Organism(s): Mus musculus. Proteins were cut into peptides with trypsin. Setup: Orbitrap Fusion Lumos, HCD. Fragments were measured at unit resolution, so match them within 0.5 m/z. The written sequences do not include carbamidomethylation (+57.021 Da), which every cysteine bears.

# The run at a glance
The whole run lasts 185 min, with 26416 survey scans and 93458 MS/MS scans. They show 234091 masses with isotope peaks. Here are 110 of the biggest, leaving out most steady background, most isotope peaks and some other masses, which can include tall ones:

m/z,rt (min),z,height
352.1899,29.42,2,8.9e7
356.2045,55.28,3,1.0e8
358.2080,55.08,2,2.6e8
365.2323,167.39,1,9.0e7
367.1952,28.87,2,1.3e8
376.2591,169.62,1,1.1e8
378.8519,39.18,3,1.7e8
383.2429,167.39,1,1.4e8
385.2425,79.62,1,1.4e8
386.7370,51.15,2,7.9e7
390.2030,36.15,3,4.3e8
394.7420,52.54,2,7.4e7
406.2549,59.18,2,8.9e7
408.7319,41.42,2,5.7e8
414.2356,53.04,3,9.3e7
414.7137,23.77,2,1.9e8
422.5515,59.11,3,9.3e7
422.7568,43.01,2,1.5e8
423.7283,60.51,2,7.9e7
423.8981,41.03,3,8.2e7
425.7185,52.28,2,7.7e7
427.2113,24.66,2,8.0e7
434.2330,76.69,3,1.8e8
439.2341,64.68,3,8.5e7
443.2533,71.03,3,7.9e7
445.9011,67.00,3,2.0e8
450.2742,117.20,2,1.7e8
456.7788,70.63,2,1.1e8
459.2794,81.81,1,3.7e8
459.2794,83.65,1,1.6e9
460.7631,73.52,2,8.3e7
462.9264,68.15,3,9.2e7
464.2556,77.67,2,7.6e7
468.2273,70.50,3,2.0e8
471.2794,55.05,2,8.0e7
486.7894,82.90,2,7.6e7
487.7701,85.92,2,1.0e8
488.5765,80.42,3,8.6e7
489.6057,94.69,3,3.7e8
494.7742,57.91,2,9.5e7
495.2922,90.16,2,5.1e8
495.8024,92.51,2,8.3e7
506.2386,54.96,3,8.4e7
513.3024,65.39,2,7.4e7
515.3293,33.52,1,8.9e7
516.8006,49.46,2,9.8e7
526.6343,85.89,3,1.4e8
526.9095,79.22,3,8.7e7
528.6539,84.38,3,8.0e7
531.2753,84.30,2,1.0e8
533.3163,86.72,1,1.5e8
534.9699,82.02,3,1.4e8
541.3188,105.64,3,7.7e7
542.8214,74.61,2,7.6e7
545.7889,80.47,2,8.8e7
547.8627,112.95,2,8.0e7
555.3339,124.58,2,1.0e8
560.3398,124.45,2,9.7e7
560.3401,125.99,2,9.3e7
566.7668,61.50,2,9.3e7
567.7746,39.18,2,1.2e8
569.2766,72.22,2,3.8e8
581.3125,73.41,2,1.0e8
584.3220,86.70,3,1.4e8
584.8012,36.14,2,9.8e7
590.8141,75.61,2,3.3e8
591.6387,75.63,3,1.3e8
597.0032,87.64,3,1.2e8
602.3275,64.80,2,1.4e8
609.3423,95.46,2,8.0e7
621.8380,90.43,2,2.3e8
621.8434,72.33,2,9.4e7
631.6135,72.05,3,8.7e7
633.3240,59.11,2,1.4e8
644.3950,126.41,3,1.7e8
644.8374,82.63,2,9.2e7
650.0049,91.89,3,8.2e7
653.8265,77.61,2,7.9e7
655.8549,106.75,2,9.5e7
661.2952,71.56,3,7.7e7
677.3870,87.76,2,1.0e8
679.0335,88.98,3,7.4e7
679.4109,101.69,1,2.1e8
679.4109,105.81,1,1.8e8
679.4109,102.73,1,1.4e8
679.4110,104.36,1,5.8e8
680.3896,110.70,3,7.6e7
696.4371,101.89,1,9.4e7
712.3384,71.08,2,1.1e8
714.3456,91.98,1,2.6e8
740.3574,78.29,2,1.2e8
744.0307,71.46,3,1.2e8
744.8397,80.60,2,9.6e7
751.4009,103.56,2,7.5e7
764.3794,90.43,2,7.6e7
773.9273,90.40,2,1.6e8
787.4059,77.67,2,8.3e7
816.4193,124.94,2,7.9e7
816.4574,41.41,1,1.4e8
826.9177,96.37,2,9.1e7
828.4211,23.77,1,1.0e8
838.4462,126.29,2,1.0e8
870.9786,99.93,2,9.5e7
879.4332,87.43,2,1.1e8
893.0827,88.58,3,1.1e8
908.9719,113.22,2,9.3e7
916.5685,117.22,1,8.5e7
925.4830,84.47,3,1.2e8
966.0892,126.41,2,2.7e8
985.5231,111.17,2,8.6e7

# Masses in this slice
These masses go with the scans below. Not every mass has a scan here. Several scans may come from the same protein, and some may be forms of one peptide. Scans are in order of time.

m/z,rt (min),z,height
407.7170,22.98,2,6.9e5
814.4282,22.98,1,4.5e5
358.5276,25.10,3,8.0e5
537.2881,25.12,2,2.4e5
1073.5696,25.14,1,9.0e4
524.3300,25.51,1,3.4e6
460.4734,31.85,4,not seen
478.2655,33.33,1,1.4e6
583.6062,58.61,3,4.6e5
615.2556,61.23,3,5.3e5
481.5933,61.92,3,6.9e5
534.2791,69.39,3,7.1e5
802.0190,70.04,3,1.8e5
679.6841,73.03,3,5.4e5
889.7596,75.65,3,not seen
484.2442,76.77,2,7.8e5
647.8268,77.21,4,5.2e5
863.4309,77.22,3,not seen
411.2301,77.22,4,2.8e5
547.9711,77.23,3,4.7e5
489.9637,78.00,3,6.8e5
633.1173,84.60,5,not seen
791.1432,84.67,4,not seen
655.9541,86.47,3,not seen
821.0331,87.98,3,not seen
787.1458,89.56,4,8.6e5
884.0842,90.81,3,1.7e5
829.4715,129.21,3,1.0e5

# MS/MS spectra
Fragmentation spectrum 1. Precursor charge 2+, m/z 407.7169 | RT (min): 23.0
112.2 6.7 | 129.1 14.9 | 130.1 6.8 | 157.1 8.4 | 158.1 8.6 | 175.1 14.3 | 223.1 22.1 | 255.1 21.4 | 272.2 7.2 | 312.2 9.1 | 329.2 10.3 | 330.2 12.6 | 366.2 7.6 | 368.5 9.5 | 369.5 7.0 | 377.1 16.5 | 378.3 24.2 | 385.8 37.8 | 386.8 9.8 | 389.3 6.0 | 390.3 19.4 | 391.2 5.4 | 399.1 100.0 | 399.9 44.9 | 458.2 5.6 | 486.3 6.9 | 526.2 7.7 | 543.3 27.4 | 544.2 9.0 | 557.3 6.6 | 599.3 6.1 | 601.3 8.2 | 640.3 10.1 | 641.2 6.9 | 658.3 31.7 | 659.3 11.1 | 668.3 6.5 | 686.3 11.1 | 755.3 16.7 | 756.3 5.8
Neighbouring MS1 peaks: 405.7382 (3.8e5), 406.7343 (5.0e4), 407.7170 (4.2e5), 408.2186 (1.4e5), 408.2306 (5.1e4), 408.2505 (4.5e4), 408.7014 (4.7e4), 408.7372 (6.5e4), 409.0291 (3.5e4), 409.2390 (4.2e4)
Fragment matches:
175.1,y1
272.2,y2
329.2,y3
601.3,y6
658.3,y7
486.3,b5
543.3,b6
640.3,b7
157.1,y1-H2O
158.1,y1-NH3
255.1,y2-NH3
129.1,a1
458.2,a5
399.1,parent-H2O 2+
659.3,y7 M+1
Proposed sequence: RGGNTGPR (99%)

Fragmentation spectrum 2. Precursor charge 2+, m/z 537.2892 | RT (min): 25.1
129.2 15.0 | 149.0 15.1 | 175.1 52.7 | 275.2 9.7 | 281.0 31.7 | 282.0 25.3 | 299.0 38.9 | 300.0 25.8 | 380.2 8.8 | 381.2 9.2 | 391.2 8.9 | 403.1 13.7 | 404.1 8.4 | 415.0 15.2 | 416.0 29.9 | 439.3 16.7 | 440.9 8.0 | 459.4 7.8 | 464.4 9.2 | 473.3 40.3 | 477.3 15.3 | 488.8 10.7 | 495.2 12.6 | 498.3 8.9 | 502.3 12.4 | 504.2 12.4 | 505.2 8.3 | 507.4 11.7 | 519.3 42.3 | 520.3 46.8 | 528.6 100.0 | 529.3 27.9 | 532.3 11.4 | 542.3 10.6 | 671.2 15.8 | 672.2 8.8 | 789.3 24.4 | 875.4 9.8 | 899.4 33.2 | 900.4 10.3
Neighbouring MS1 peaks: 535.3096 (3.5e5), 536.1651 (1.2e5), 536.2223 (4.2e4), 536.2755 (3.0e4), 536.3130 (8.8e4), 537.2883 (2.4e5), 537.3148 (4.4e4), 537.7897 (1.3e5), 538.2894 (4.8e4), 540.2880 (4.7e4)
Fragment matches:
175.1,y1
403.1,y3
532.3,y4
789.3,y6
473.3,y7 2+
542.3,b4
671.2,b5
899.4,b7
528.6,parent-H2O 2+
672.2,b5 M+1
900.4,b7 M+1
Proposed sequence: KRQEEVER (99%)

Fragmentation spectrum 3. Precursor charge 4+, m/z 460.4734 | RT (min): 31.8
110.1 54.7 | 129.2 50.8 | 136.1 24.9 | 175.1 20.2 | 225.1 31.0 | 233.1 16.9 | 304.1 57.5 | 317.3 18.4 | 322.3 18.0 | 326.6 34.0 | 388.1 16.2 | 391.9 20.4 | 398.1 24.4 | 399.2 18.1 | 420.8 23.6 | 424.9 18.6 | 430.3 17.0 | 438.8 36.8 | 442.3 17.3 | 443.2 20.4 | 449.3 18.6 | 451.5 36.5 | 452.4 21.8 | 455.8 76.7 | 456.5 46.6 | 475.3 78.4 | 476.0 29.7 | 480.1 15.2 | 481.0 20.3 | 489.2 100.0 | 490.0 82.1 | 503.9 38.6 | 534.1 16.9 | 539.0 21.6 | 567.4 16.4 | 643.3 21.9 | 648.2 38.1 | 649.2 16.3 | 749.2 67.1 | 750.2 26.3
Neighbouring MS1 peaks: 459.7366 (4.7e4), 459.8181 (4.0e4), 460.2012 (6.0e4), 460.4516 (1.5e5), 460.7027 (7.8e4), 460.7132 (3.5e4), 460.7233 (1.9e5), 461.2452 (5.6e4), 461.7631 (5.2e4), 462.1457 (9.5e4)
Fragment matches:
175.1,y1
304.1,y2
534.1,y4
648.2,y5
749.2,y6
424.9,y11 3+
136.1,b2 2+
567.4,b5
420.8,b8 2+
489.2,b9 2+
326.6,b9 3+
398.1,b11 3+
110.1,immonium H
649.2,y5 M+1
750.2,y6 M+1
Proposed sequence: NRKPADSAHITNDDER (99%)

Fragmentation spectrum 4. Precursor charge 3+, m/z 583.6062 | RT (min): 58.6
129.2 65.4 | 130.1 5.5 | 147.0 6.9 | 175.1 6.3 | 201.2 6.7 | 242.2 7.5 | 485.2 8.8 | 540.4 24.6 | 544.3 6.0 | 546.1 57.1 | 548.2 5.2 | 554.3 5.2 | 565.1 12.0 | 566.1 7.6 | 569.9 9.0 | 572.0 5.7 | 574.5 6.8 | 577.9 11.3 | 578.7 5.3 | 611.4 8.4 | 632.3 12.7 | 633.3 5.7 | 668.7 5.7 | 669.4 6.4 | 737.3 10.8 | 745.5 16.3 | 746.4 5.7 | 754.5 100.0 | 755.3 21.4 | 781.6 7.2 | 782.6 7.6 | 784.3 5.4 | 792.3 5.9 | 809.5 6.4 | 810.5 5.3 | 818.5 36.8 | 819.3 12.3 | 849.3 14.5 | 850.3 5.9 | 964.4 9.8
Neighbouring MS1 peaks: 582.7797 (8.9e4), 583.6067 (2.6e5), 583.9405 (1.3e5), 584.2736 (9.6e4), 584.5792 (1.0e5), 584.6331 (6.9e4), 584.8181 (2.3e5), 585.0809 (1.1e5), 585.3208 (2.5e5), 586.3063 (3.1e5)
Fragment matches:
175.1,y1
485.2,y3
632.3,y4
792.3,y5
849.3,y6
964.4,y7
611.4,y9 2+
668.7,y10 2+
754.5,y12 2+
818.5,y13 2+
546.1,y13 3+
242.2,b2
745.5,y12-H2O 2+
809.5,y13-H2O 2+
577.9,parent-H2O 3+
633.3,y4 M+1
850.3,y6 M+1
Proposed sequence: IKGNDKEDGCFYFR (99%)

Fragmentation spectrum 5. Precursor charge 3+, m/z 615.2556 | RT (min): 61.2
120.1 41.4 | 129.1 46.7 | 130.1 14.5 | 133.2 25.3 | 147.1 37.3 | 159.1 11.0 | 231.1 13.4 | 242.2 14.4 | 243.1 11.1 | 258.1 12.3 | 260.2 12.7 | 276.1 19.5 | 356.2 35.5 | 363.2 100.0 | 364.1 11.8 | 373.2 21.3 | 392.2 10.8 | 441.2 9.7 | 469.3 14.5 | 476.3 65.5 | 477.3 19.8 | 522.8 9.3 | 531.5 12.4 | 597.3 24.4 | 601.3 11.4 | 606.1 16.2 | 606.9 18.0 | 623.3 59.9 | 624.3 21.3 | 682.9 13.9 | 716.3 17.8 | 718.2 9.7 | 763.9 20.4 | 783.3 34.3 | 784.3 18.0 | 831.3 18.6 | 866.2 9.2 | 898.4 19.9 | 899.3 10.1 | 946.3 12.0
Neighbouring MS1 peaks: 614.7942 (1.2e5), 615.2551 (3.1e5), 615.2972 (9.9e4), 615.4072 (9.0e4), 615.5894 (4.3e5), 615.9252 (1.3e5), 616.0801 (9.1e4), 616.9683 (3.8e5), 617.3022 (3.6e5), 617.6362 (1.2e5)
Fragment matches:
147.1,y1
276.1,y2
363.2,y3
476.3,y4
623.3,y5
783.3,y6
392.2,y6 2+
898.4,y7
866.2,y14 2+
242.2,b2
601.3,b5
716.3,b6
831.3,b7
946.3,b8
531.5,b9 2+
129.1,y1-H2O
258.1,y2-H2O
469.3,b4-NH3
120.1,immonium F
364.1,y3 M+1
477.3,y4 M+1
624.3,y5 M+1
784.3,y6 M+1
899.3,y7 M+1
Proposed sequence: LKDEDDDDDCFISEK (99%)

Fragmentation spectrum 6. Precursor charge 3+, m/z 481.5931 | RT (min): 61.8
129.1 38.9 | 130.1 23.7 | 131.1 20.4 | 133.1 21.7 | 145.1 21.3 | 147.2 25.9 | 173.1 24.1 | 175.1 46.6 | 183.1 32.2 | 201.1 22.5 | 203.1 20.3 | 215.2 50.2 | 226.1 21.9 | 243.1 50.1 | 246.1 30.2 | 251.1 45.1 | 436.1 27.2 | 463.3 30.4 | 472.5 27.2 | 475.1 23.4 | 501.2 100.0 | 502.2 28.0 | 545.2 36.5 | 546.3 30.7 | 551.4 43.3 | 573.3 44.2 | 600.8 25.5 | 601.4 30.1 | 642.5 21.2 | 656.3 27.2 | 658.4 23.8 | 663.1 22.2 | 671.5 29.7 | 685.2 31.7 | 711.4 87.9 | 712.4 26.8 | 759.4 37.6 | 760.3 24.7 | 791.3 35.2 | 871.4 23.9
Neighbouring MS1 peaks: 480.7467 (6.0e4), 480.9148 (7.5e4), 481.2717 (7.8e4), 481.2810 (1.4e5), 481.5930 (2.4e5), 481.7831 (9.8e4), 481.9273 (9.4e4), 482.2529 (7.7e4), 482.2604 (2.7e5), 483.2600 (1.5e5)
Fragment matches:
175.1,y1
501.2,y4
251.1,y4 2+
711.4,y6
871.4,y7
436.1,y7 2+
551.4,y9 2+
600.8,y10 2+
243.1,b2
656.3,y11-H2O 2+
215.2,a2
502.2,y4 M+1
712.4,y6 M+1
Proposed sequence: IEVTECPIPTKR (99%)

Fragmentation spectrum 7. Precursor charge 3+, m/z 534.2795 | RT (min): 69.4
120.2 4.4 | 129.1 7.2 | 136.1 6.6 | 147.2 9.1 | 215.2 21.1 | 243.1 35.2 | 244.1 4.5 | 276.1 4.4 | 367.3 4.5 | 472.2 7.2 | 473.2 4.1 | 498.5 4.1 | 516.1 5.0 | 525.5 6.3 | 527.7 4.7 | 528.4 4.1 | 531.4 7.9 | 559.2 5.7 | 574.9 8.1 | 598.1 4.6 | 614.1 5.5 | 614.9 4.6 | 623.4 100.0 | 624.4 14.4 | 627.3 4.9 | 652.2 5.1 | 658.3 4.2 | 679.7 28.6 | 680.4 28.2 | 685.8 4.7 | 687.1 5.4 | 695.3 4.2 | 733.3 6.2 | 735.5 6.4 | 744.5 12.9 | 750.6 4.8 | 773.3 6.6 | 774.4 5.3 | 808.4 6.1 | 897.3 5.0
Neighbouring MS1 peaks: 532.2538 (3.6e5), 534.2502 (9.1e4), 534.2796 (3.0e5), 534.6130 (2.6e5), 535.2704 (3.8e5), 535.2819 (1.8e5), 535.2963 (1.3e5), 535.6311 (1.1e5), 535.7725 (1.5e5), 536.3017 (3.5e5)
Fragment matches:
147.2,y1
276.1,y2
559.2,y5
658.3,y6
773.3,y7
531.4,y9 2+
574.9,y10 2+
623.4,y11 2+
679.7,y12 2+
744.5,y13 2+
243.1,b2
129.1,y1-H2O
215.2,a2
Proposed sequence: IEIPSCKDVSPVEK (99%)

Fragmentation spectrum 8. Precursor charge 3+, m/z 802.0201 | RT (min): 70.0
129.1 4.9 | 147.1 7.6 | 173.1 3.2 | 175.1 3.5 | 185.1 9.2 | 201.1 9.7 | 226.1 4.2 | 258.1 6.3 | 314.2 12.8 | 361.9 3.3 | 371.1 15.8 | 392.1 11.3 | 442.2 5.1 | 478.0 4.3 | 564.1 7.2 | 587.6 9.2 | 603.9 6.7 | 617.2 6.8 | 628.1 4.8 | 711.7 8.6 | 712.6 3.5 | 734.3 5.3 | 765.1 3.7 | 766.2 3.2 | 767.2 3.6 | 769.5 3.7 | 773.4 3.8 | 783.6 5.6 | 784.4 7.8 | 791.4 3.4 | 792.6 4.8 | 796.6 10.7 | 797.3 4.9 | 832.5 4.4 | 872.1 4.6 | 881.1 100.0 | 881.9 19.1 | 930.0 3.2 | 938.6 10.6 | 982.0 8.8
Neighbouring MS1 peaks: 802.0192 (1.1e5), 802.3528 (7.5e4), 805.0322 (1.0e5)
Fragment matches:
175.1,y1
392.1,y3
734.3,y7
603.9,y12 2+
711.7,y14 2+
832.5,y17 2+
881.1,y18 2+
587.6,y18 3+
938.6,y19 2+
982.0,y20 2+
185.1,b2
314.2,b3
371.1,b4
442.2,b5
Proposed sequence: (ac)-AAEGASDPAGLSEGSGRDGAVDGCR (99%)

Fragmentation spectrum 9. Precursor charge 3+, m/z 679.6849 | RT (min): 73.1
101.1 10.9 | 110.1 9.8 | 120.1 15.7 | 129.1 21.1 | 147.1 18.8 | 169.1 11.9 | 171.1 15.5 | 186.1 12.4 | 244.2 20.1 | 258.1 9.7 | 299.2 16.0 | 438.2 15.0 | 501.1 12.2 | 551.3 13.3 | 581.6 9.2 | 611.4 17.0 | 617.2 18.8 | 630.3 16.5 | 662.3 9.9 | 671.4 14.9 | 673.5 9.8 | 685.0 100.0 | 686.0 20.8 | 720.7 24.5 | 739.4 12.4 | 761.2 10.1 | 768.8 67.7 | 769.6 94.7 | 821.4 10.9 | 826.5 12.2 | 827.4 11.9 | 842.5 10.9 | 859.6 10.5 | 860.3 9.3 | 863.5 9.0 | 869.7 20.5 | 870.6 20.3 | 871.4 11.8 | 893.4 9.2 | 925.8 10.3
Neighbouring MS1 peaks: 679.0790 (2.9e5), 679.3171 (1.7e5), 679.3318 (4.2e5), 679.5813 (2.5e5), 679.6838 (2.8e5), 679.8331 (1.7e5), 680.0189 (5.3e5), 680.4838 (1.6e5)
Fragment matches:
147.1,y1
438.2,y3
551.3,y4
893.4,y7
685.0,y11 2+
720.7,y12 2+
768.8,y13 2+
826.5,y14 2+
171.1,b2
299.2,b3
501.1,b5
129.1,y1-H2O
110.1,immonium H
Proposed sequence: LGQSDPAPLQHQVDIYQK (99%)

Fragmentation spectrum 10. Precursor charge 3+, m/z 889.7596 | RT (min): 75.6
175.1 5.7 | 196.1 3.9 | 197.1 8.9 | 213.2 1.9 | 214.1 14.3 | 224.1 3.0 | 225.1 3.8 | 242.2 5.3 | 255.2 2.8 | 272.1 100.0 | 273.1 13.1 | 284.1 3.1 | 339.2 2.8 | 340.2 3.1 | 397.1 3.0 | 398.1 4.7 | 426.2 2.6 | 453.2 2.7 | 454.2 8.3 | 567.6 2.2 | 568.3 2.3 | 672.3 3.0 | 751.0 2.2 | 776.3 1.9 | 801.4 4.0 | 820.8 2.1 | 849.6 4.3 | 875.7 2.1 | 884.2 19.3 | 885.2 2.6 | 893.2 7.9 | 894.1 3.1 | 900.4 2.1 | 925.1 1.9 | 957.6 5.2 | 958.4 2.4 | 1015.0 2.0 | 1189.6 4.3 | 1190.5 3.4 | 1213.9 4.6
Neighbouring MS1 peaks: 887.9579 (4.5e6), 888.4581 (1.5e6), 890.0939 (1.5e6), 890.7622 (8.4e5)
Fragment matches:
175.1,y1
272.1,y2
672.3,y6
801.4,y7
900.4,y8
820.8,y14 2+
849.6,y15 2+
893.2,y16 2+
957.6,y17 2+
242.2,b2
255.2,y2-NH3
224.1,b2-H2O
225.1,b2-NH3
339.2,b3-H2O
340.2,b3-NH3
397.1,b4-NH3
453.2,b5-H2O
454.2,b5-NH3
1189.6,b23-H2O 2+
214.1,a2
Proposed sequence: QLDGGPADESGPRPVQYVESTPDPR (99%)

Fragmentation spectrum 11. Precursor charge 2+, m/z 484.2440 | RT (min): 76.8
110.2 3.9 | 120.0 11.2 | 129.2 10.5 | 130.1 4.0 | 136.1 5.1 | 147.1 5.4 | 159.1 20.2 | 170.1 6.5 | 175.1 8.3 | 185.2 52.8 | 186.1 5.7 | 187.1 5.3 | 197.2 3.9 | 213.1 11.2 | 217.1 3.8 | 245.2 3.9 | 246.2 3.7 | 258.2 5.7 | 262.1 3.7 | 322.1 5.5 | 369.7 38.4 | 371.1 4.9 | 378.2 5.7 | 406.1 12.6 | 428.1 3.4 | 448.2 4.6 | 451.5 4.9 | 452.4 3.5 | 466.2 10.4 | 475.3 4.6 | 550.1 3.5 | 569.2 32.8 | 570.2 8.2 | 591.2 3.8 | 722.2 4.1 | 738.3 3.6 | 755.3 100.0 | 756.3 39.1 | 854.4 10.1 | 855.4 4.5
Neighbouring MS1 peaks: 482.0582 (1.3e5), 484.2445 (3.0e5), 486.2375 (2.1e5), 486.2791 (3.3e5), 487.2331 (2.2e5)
Fragment matches:
175.1,y1
406.1,y3
569.2,y4
755.3,y5
378.2,y5 2+
854.4,y6
213.1,b2
722.2,b5
738.3,y5-NH3
185.2,a2
475.3,parent-H2O 2+
136.1,immonium Y
159.1,immonium W
570.2,y4 M+1
756.3,y5 M+1
855.4,y6 M+1
Proposed sequence: LVWYCAR (99%)

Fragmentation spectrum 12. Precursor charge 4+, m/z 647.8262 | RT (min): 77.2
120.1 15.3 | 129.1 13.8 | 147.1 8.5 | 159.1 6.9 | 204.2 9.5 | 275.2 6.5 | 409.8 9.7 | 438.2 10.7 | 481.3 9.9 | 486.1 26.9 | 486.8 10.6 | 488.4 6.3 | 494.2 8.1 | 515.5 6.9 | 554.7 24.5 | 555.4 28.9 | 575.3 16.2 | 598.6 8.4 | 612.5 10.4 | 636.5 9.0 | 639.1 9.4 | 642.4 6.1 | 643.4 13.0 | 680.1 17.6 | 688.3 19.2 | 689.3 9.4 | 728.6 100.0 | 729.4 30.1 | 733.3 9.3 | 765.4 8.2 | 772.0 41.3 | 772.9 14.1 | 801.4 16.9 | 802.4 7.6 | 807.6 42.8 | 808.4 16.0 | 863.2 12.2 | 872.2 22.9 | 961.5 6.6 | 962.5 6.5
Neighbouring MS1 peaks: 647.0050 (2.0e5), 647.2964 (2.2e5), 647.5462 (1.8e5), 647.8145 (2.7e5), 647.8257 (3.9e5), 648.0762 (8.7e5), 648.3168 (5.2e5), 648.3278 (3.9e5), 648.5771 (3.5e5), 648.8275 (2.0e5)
Fragment matches:
147.1,y1
515.5,y8 2+
636.5,y10 2+
680.1,y11 2+
728.6,y12 2+
772.0,y13 2+
807.6,y14 2+
872.2,y15 2+
733.3,b6
129.1,y1-H2O
863.2,y15-H2O 2+
555.4,b5-H2O
486.1,y12 3+ or y4-NH3
643.4,parent-H2O 4+
Proposed sequence: LKNCGCLEASPSLEQLREENLK (90%)

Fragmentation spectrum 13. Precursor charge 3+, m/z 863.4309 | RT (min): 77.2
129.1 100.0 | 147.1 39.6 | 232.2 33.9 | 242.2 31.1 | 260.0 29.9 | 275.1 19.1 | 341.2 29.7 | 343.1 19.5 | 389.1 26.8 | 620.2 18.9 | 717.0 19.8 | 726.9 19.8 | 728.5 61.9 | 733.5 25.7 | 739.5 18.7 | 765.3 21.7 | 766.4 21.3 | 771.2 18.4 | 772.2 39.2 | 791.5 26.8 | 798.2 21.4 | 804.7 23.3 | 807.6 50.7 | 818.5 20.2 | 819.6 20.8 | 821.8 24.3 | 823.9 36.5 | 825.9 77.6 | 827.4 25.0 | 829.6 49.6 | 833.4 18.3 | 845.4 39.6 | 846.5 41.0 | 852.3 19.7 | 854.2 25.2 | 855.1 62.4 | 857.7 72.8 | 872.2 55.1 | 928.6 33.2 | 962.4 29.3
The same neutral mass as scan 12, in a different charge state and at about the same time. The peaks in common include that scan's y1, y12 2+, y13 2+, y14 2+ and y15 2+.
Fragment matches:
147.1,y1
260.0,y2
728.5,y12 2+
772.2,y13 2+
807.6,y14 2+
872.2,y15 2+
928.6,y16 2+
825.9,y21 3+
242.2,b2
846.5,b7
129.1,y1-H2O
857.7,parent-H2O 3+
Proposed sequence: LKNCGCLEASPSLEQLREENLK (90%)

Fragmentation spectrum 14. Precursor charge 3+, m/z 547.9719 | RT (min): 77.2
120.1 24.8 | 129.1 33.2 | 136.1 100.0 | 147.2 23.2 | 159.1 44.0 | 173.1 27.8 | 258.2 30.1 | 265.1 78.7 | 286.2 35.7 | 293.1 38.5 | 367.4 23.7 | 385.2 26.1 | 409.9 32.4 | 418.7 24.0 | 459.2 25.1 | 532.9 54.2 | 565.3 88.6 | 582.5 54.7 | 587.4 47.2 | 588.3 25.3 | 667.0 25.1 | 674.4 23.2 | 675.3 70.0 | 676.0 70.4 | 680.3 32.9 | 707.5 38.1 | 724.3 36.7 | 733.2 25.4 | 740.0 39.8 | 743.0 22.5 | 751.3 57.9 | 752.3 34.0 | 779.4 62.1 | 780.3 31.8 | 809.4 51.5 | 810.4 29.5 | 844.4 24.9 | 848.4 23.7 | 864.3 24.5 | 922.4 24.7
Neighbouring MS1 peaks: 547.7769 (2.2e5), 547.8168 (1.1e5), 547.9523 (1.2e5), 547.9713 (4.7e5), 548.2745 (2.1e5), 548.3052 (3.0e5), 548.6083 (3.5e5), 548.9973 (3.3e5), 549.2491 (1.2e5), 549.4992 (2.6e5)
Fragment matches:
147.2,y1
587.4,y5
724.3,y6
532.9,y9 2+
582.5,y10 2+
675.3,y11 2+
740.0,y12 2+
293.1,b2
385.2,b9 3+
129.1,y1-H2O
265.1,a2
136.1,immonium Y
159.1,immonium W
Proposed sequence: YEWVVIKHPELTK (99%)

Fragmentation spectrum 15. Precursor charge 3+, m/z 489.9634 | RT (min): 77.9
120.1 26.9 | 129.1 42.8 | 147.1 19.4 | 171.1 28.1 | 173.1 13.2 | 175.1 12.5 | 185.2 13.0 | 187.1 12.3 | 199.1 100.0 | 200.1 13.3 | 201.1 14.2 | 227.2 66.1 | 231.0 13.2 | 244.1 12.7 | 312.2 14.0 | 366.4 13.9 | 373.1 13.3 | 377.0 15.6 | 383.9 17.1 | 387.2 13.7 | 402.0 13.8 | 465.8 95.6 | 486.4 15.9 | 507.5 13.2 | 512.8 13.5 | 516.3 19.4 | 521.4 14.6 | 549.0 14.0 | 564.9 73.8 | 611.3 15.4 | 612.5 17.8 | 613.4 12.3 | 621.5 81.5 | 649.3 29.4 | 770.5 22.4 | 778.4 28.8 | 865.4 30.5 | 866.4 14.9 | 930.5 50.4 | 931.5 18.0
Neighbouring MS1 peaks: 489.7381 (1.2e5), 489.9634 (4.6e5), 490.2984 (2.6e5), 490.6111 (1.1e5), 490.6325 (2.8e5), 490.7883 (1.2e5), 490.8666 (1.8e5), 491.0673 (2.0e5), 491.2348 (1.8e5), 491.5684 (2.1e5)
Fragment matches:
147.1,y1
930.5,y8
465.8,y8 2+
516.3,y9 2+
564.9,y10 2+
377.0,y10 3+
621.5,y11 2+
227.2,b2
129.1,y1-H2O
507.5,y9-H2O 2+
612.5,y11-H2O 2+
199.1,a2
312.2,a3
931.5,y8 M+1
Proposed sequence: LLLPTPTIKQESK (99%)

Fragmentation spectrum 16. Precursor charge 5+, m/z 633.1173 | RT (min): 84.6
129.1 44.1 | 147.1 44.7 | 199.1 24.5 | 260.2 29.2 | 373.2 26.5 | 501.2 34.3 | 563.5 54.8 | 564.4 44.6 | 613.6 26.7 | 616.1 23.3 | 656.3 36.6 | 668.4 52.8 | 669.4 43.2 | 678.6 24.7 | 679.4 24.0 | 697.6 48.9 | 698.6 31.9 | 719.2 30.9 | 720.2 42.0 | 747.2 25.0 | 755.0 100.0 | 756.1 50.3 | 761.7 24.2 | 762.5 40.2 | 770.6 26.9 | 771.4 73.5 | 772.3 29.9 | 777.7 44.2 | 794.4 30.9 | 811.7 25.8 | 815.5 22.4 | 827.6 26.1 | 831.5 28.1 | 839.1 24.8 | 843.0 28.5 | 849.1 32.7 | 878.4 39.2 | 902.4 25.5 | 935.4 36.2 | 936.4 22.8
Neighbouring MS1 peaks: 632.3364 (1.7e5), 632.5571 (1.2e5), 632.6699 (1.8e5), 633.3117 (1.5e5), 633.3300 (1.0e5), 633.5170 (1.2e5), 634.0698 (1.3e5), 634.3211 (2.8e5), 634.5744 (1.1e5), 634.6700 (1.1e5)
Fragment matches:
147.1,y1
260.2,y2
373.2,y3
656.3,y6
771.4,y7
563.5,y10 2+
697.6,y13 2+
811.7,y15 2+
777.7,y22 3+
839.1,y24 3+
501.2,b5
719.2,b7
770.6,b15 2+
827.6,b16 2+
129.1,y1-H2O
761.7,b15-H2O 2+
755.0,y14 2+ or b22 3+
772.3,y7 M+1
Proposed sequence: GKDEAM(ox)AIGGHWSPSLDGPNPEKDPSVLIK (90%)

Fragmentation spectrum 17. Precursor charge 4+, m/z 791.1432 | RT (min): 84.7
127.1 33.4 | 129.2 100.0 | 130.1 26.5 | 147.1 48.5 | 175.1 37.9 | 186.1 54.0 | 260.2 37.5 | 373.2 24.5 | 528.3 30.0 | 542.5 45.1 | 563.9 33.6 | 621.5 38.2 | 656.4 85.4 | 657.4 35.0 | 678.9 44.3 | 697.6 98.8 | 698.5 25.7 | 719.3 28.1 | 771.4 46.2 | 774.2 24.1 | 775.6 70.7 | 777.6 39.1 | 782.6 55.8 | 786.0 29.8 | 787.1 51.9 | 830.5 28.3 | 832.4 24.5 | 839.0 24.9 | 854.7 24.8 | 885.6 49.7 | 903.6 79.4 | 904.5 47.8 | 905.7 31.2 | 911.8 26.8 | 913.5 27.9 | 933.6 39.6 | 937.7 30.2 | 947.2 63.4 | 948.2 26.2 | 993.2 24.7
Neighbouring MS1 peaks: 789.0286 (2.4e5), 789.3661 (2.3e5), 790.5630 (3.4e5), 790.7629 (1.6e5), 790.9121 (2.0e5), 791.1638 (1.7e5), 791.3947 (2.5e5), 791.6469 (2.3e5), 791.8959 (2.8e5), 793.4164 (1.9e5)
Same neutral mass as scan 16, in a different charge state and at about the same time. Recurring here: that scan's y1, y2, y3, y6, y7, y13 2+, y22 3+ and y24 3+.
Fragment matches:
147.1,y1
260.2,y2
373.2,y3
656.4,y6
771.4,y7
697.6,y13 2+
854.7,y16 2+
903.6,y17 2+
947.2,y18 2+
777.6,y22 3+
839.0,y24 3+
911.8,y26 3+
993.2,y28 3+
186.1,b2
719.3,b7
832.4,b8
542.5,b11 2+
678.9,b13 2+
913.5,b18 2+
129.2,y1-H2O
657.4,y6 M+1
Proposed sequence: GKDEAM(ox)AIGGHWSPSLDGPNPEKDPSVLIK (99%)

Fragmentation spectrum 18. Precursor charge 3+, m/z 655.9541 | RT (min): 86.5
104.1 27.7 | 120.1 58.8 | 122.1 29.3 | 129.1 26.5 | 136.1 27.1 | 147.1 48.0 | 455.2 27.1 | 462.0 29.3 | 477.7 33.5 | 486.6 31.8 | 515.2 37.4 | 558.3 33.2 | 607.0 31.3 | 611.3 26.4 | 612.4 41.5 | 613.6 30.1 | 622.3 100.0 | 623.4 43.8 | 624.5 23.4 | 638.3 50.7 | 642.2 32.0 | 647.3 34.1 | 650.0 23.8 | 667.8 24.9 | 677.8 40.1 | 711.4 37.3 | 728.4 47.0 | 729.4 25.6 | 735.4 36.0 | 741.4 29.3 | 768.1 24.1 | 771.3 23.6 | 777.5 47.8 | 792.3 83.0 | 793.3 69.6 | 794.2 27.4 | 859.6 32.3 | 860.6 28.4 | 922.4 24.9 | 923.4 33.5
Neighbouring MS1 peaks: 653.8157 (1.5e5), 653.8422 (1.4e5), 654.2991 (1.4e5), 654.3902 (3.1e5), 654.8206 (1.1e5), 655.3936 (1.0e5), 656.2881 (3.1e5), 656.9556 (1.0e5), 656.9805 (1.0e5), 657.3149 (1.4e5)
Fragment matches:
147.1,y1
622.3,y5
735.4,y6
792.3,y7
923.4,y8
462.0,y8 2+
611.3,b5
771.3,b6
486.6,b8 2+
129.1,y1-H2O
477.7,b8-H2O 2+
455.2,a4
650.0,parent-H2O 3+
104.1,immonium M
120.1,immonium F
136.1,immonium Y
623.4,y5 M+1
Proposed sequence: FGDYQCNSAMGISQM(ox)LK (90%)

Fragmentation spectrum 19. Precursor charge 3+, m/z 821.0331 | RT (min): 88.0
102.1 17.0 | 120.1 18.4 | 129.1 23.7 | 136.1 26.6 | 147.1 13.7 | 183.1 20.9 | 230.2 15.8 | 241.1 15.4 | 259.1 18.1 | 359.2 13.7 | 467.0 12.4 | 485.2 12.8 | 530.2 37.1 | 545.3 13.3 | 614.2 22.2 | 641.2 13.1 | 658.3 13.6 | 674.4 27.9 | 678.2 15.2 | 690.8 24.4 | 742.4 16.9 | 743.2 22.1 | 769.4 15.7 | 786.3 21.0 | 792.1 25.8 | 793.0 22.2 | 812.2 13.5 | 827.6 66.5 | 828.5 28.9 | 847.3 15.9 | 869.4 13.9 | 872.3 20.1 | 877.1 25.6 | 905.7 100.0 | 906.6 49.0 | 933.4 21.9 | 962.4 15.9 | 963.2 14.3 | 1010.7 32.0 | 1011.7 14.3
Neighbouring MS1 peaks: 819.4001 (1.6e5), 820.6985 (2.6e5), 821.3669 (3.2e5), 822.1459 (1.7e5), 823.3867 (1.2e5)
Fragment matches: none
Proposed sequence: no reliable match

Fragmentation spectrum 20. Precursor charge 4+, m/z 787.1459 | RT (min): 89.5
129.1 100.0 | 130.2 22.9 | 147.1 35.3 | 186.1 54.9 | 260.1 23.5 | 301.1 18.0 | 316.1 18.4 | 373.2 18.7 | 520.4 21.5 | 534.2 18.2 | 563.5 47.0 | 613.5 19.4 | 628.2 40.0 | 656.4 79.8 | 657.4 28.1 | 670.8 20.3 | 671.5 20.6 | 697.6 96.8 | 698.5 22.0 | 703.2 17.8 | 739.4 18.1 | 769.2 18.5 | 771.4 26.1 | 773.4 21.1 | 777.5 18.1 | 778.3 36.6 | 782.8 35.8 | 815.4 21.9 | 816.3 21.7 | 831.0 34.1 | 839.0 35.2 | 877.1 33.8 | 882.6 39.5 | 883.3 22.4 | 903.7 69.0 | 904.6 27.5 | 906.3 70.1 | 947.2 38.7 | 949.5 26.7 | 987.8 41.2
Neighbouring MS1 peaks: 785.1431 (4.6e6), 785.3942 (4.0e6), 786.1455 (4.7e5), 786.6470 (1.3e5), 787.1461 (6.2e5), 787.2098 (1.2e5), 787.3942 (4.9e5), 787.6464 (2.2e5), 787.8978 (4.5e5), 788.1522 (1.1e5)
Compared with scan 17, this peptide measures about 15.99 Da lighter. The peaks in common include that scan's y3, y6, y7, y13 2+, y17 2+, y18 2+, y22 3+ and y24 3+. Moved by the same mass, divided by the ion's charge: that scan's b7 to 703.2, b11 2+ to 534.2, b13 2+ to 670.8, y26 3+ to 906.3, y28 3+ to 987.8.
Fragment matches:
147.1,y1
260.1,y2
373.2,y3
656.4,y6
771.4,y7
563.5,y10 2+
697.6,y13 2+
903.7,y17 2+
947.2,y18 2+
739.4,y20 3+
777.5,y22 3+
815.4,y23 3+
839.0,y24 3+
906.3,y26 3+
949.5,y27 3+
987.8,y28 3+
186.1,b2
301.1,b3
703.2,b7
534.2,b11 2+
670.8,b13 2+
877.1,b17 2+
831.0,b24 3+
129.1,y1-H2O
782.8,parent-H2O 4+
657.4,y6 M+1
Proposed sequence: GKDEAMAIGGHWSPSLDGPNPEKDPSVLIK (99%)

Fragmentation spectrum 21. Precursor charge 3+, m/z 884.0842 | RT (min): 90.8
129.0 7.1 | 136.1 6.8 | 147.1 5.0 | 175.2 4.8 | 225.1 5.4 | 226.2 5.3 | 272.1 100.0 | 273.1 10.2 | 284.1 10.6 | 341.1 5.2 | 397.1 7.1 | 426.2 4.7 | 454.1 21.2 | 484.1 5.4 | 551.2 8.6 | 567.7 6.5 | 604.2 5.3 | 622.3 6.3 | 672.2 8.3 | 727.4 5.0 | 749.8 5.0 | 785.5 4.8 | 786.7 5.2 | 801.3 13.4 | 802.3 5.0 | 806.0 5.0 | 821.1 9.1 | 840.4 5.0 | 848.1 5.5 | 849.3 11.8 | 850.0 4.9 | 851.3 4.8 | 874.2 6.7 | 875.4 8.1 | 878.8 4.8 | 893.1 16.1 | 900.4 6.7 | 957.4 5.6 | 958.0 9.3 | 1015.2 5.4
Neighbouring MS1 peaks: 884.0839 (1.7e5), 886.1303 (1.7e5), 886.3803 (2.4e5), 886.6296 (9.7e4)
Against scan 10, this peptide measures about 17.03 Da lighter. The peaks in common include scan 10's y1, y2, y6, y7, y8, y14 2+, y16 2+ and y17 2+. Shifted by that mass: scan 10's b2 to 225.1.
Fragment matches:
175.2,y1
272.1,y2
484.1,y4
672.2,y6
801.3,y7
900.4,y8
821.1,y14 2+
893.1,y16 2+
957.4,y17 2+
1015.2,y18 2+
225.1,b2
397.1,b4
454.1,b5
551.2,b6
622.3,b7
604.2,b7-H2O
426.2,a5
849.3,b9-NH3 or y15 2+
136.1,immonium Y
802.3,y7 M+1
Proposed sequence: (pyro)-QLDGGPADESGPRPVQYVESTPDPR (99%)

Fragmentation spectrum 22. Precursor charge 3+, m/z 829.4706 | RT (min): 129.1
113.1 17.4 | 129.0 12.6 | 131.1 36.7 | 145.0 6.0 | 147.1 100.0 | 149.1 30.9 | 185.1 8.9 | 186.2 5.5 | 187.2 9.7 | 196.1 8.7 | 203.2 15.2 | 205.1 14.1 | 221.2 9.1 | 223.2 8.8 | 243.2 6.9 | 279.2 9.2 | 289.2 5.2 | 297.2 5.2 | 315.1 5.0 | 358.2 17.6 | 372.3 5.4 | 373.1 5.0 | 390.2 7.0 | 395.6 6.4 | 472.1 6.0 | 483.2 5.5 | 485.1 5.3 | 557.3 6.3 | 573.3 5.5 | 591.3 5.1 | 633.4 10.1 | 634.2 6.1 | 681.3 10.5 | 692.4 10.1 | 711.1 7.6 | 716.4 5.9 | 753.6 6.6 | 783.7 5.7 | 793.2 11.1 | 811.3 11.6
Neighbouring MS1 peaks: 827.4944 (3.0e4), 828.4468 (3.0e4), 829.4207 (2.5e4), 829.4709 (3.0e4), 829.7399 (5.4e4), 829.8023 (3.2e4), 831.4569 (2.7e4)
Fragment matches:
147.1,y1
681.3,y12 2+
185.1,b2
711.1,b14 2+
129.0,y1-H2O
358.2,y3-NH3
692.4,y6-H2O
Proposed sequence: LAVSQVPRSGKPAELLKMFGIDK isolated at M+2 (35%)

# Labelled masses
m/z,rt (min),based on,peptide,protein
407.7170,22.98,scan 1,RGGNTGPR,Slc39a7
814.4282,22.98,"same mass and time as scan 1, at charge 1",RGGNTGPR,Slc39a7
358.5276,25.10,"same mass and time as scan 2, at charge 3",KRQEEVER,Ccar1
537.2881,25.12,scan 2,KRQEEVER,Ccar1
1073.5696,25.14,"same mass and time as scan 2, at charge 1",KRQEEVER,Ccar1
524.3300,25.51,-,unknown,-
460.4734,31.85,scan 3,NRKPADSAHITNDDER,Smchd1
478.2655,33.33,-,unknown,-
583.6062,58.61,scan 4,IKGNDKEDGCFYFR,Smchd1
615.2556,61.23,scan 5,LKDEDDDDDCFISEK,Smchd1
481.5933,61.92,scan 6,IEVTECPIPTKR,Smchd1
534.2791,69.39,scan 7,IEIPSCKDVSPVEK,Smchd1
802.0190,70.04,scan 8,(ac)-AAEGASDPAGLSEGSGRDGAVDGCR,Smchd1
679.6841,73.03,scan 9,LGQSDPAPLQHQVDIYQK,Tkt
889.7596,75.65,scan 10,QLDGGPADESGPRPVQYVESTPDPR,Mcrip2
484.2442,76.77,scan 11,LVWYCAR,Ints12
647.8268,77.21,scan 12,LKNCGCLEASPSLEQLREENLK,Rars1
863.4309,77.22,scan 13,LKNCGCLEASPSLEQLREENLK,Rars1
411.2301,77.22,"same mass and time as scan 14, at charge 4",YEWVVIKHPELTK,Tbc1d24
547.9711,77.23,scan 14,YEWVVIKHPELTK,Tbc1d24
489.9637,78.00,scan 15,LLLPTPTIKQESK,Ccar1
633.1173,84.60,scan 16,GKDEAM(ox)AIGGHWSPSLDGPNPEKDPSVLIK,Ccar1
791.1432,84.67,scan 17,GKDEAM(ox)AIGGHWSPSLDGPNPEKDPSVLIK,Ccar1
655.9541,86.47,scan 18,FGDYQCNSAMGISQM(ox)LK,Rars1
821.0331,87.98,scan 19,unknown,-
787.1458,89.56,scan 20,GKDEAMAIGGHWSPSLDGPNPEKDPSVLIK,Ccar1
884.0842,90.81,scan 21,(pyro)-QLDGGPADESGPRPVQYVESTPDPR,Mcrip2
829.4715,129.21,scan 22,LAVSQVPRSGKPAELLKMFGIDK isolated at M+2 (only a guess),"Tkt, if the peptide is right"

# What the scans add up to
- Scans 2, 15, 16, 17 and 20: 3 peptides of Cell division cycle and apoptosis regulator protein 1 (Ccar1, Q8CH18). These scans cover residues 490-519, 704-711 and 1000-1012 of its 1146 residues.
- Scans 3, 4, 5, 6, 7 and 8: 6 peptides of Structural maintenance of chromosomes flexible hinge domain-containing protein 1 (Smchd1, Q6P5D8). These scans cover residues 2-26, 289-304, 449-463, 1014-1027, 1437-1450 and 1978-1989 of its 2007 residues.
- Scans 12, 13 and 18: 2 peptides of Arginine--tRNA ligase, cytoplasmic (Rars1, Q9D0I9). These scans cover residues 29-50 and 110-126 of its 660 residues.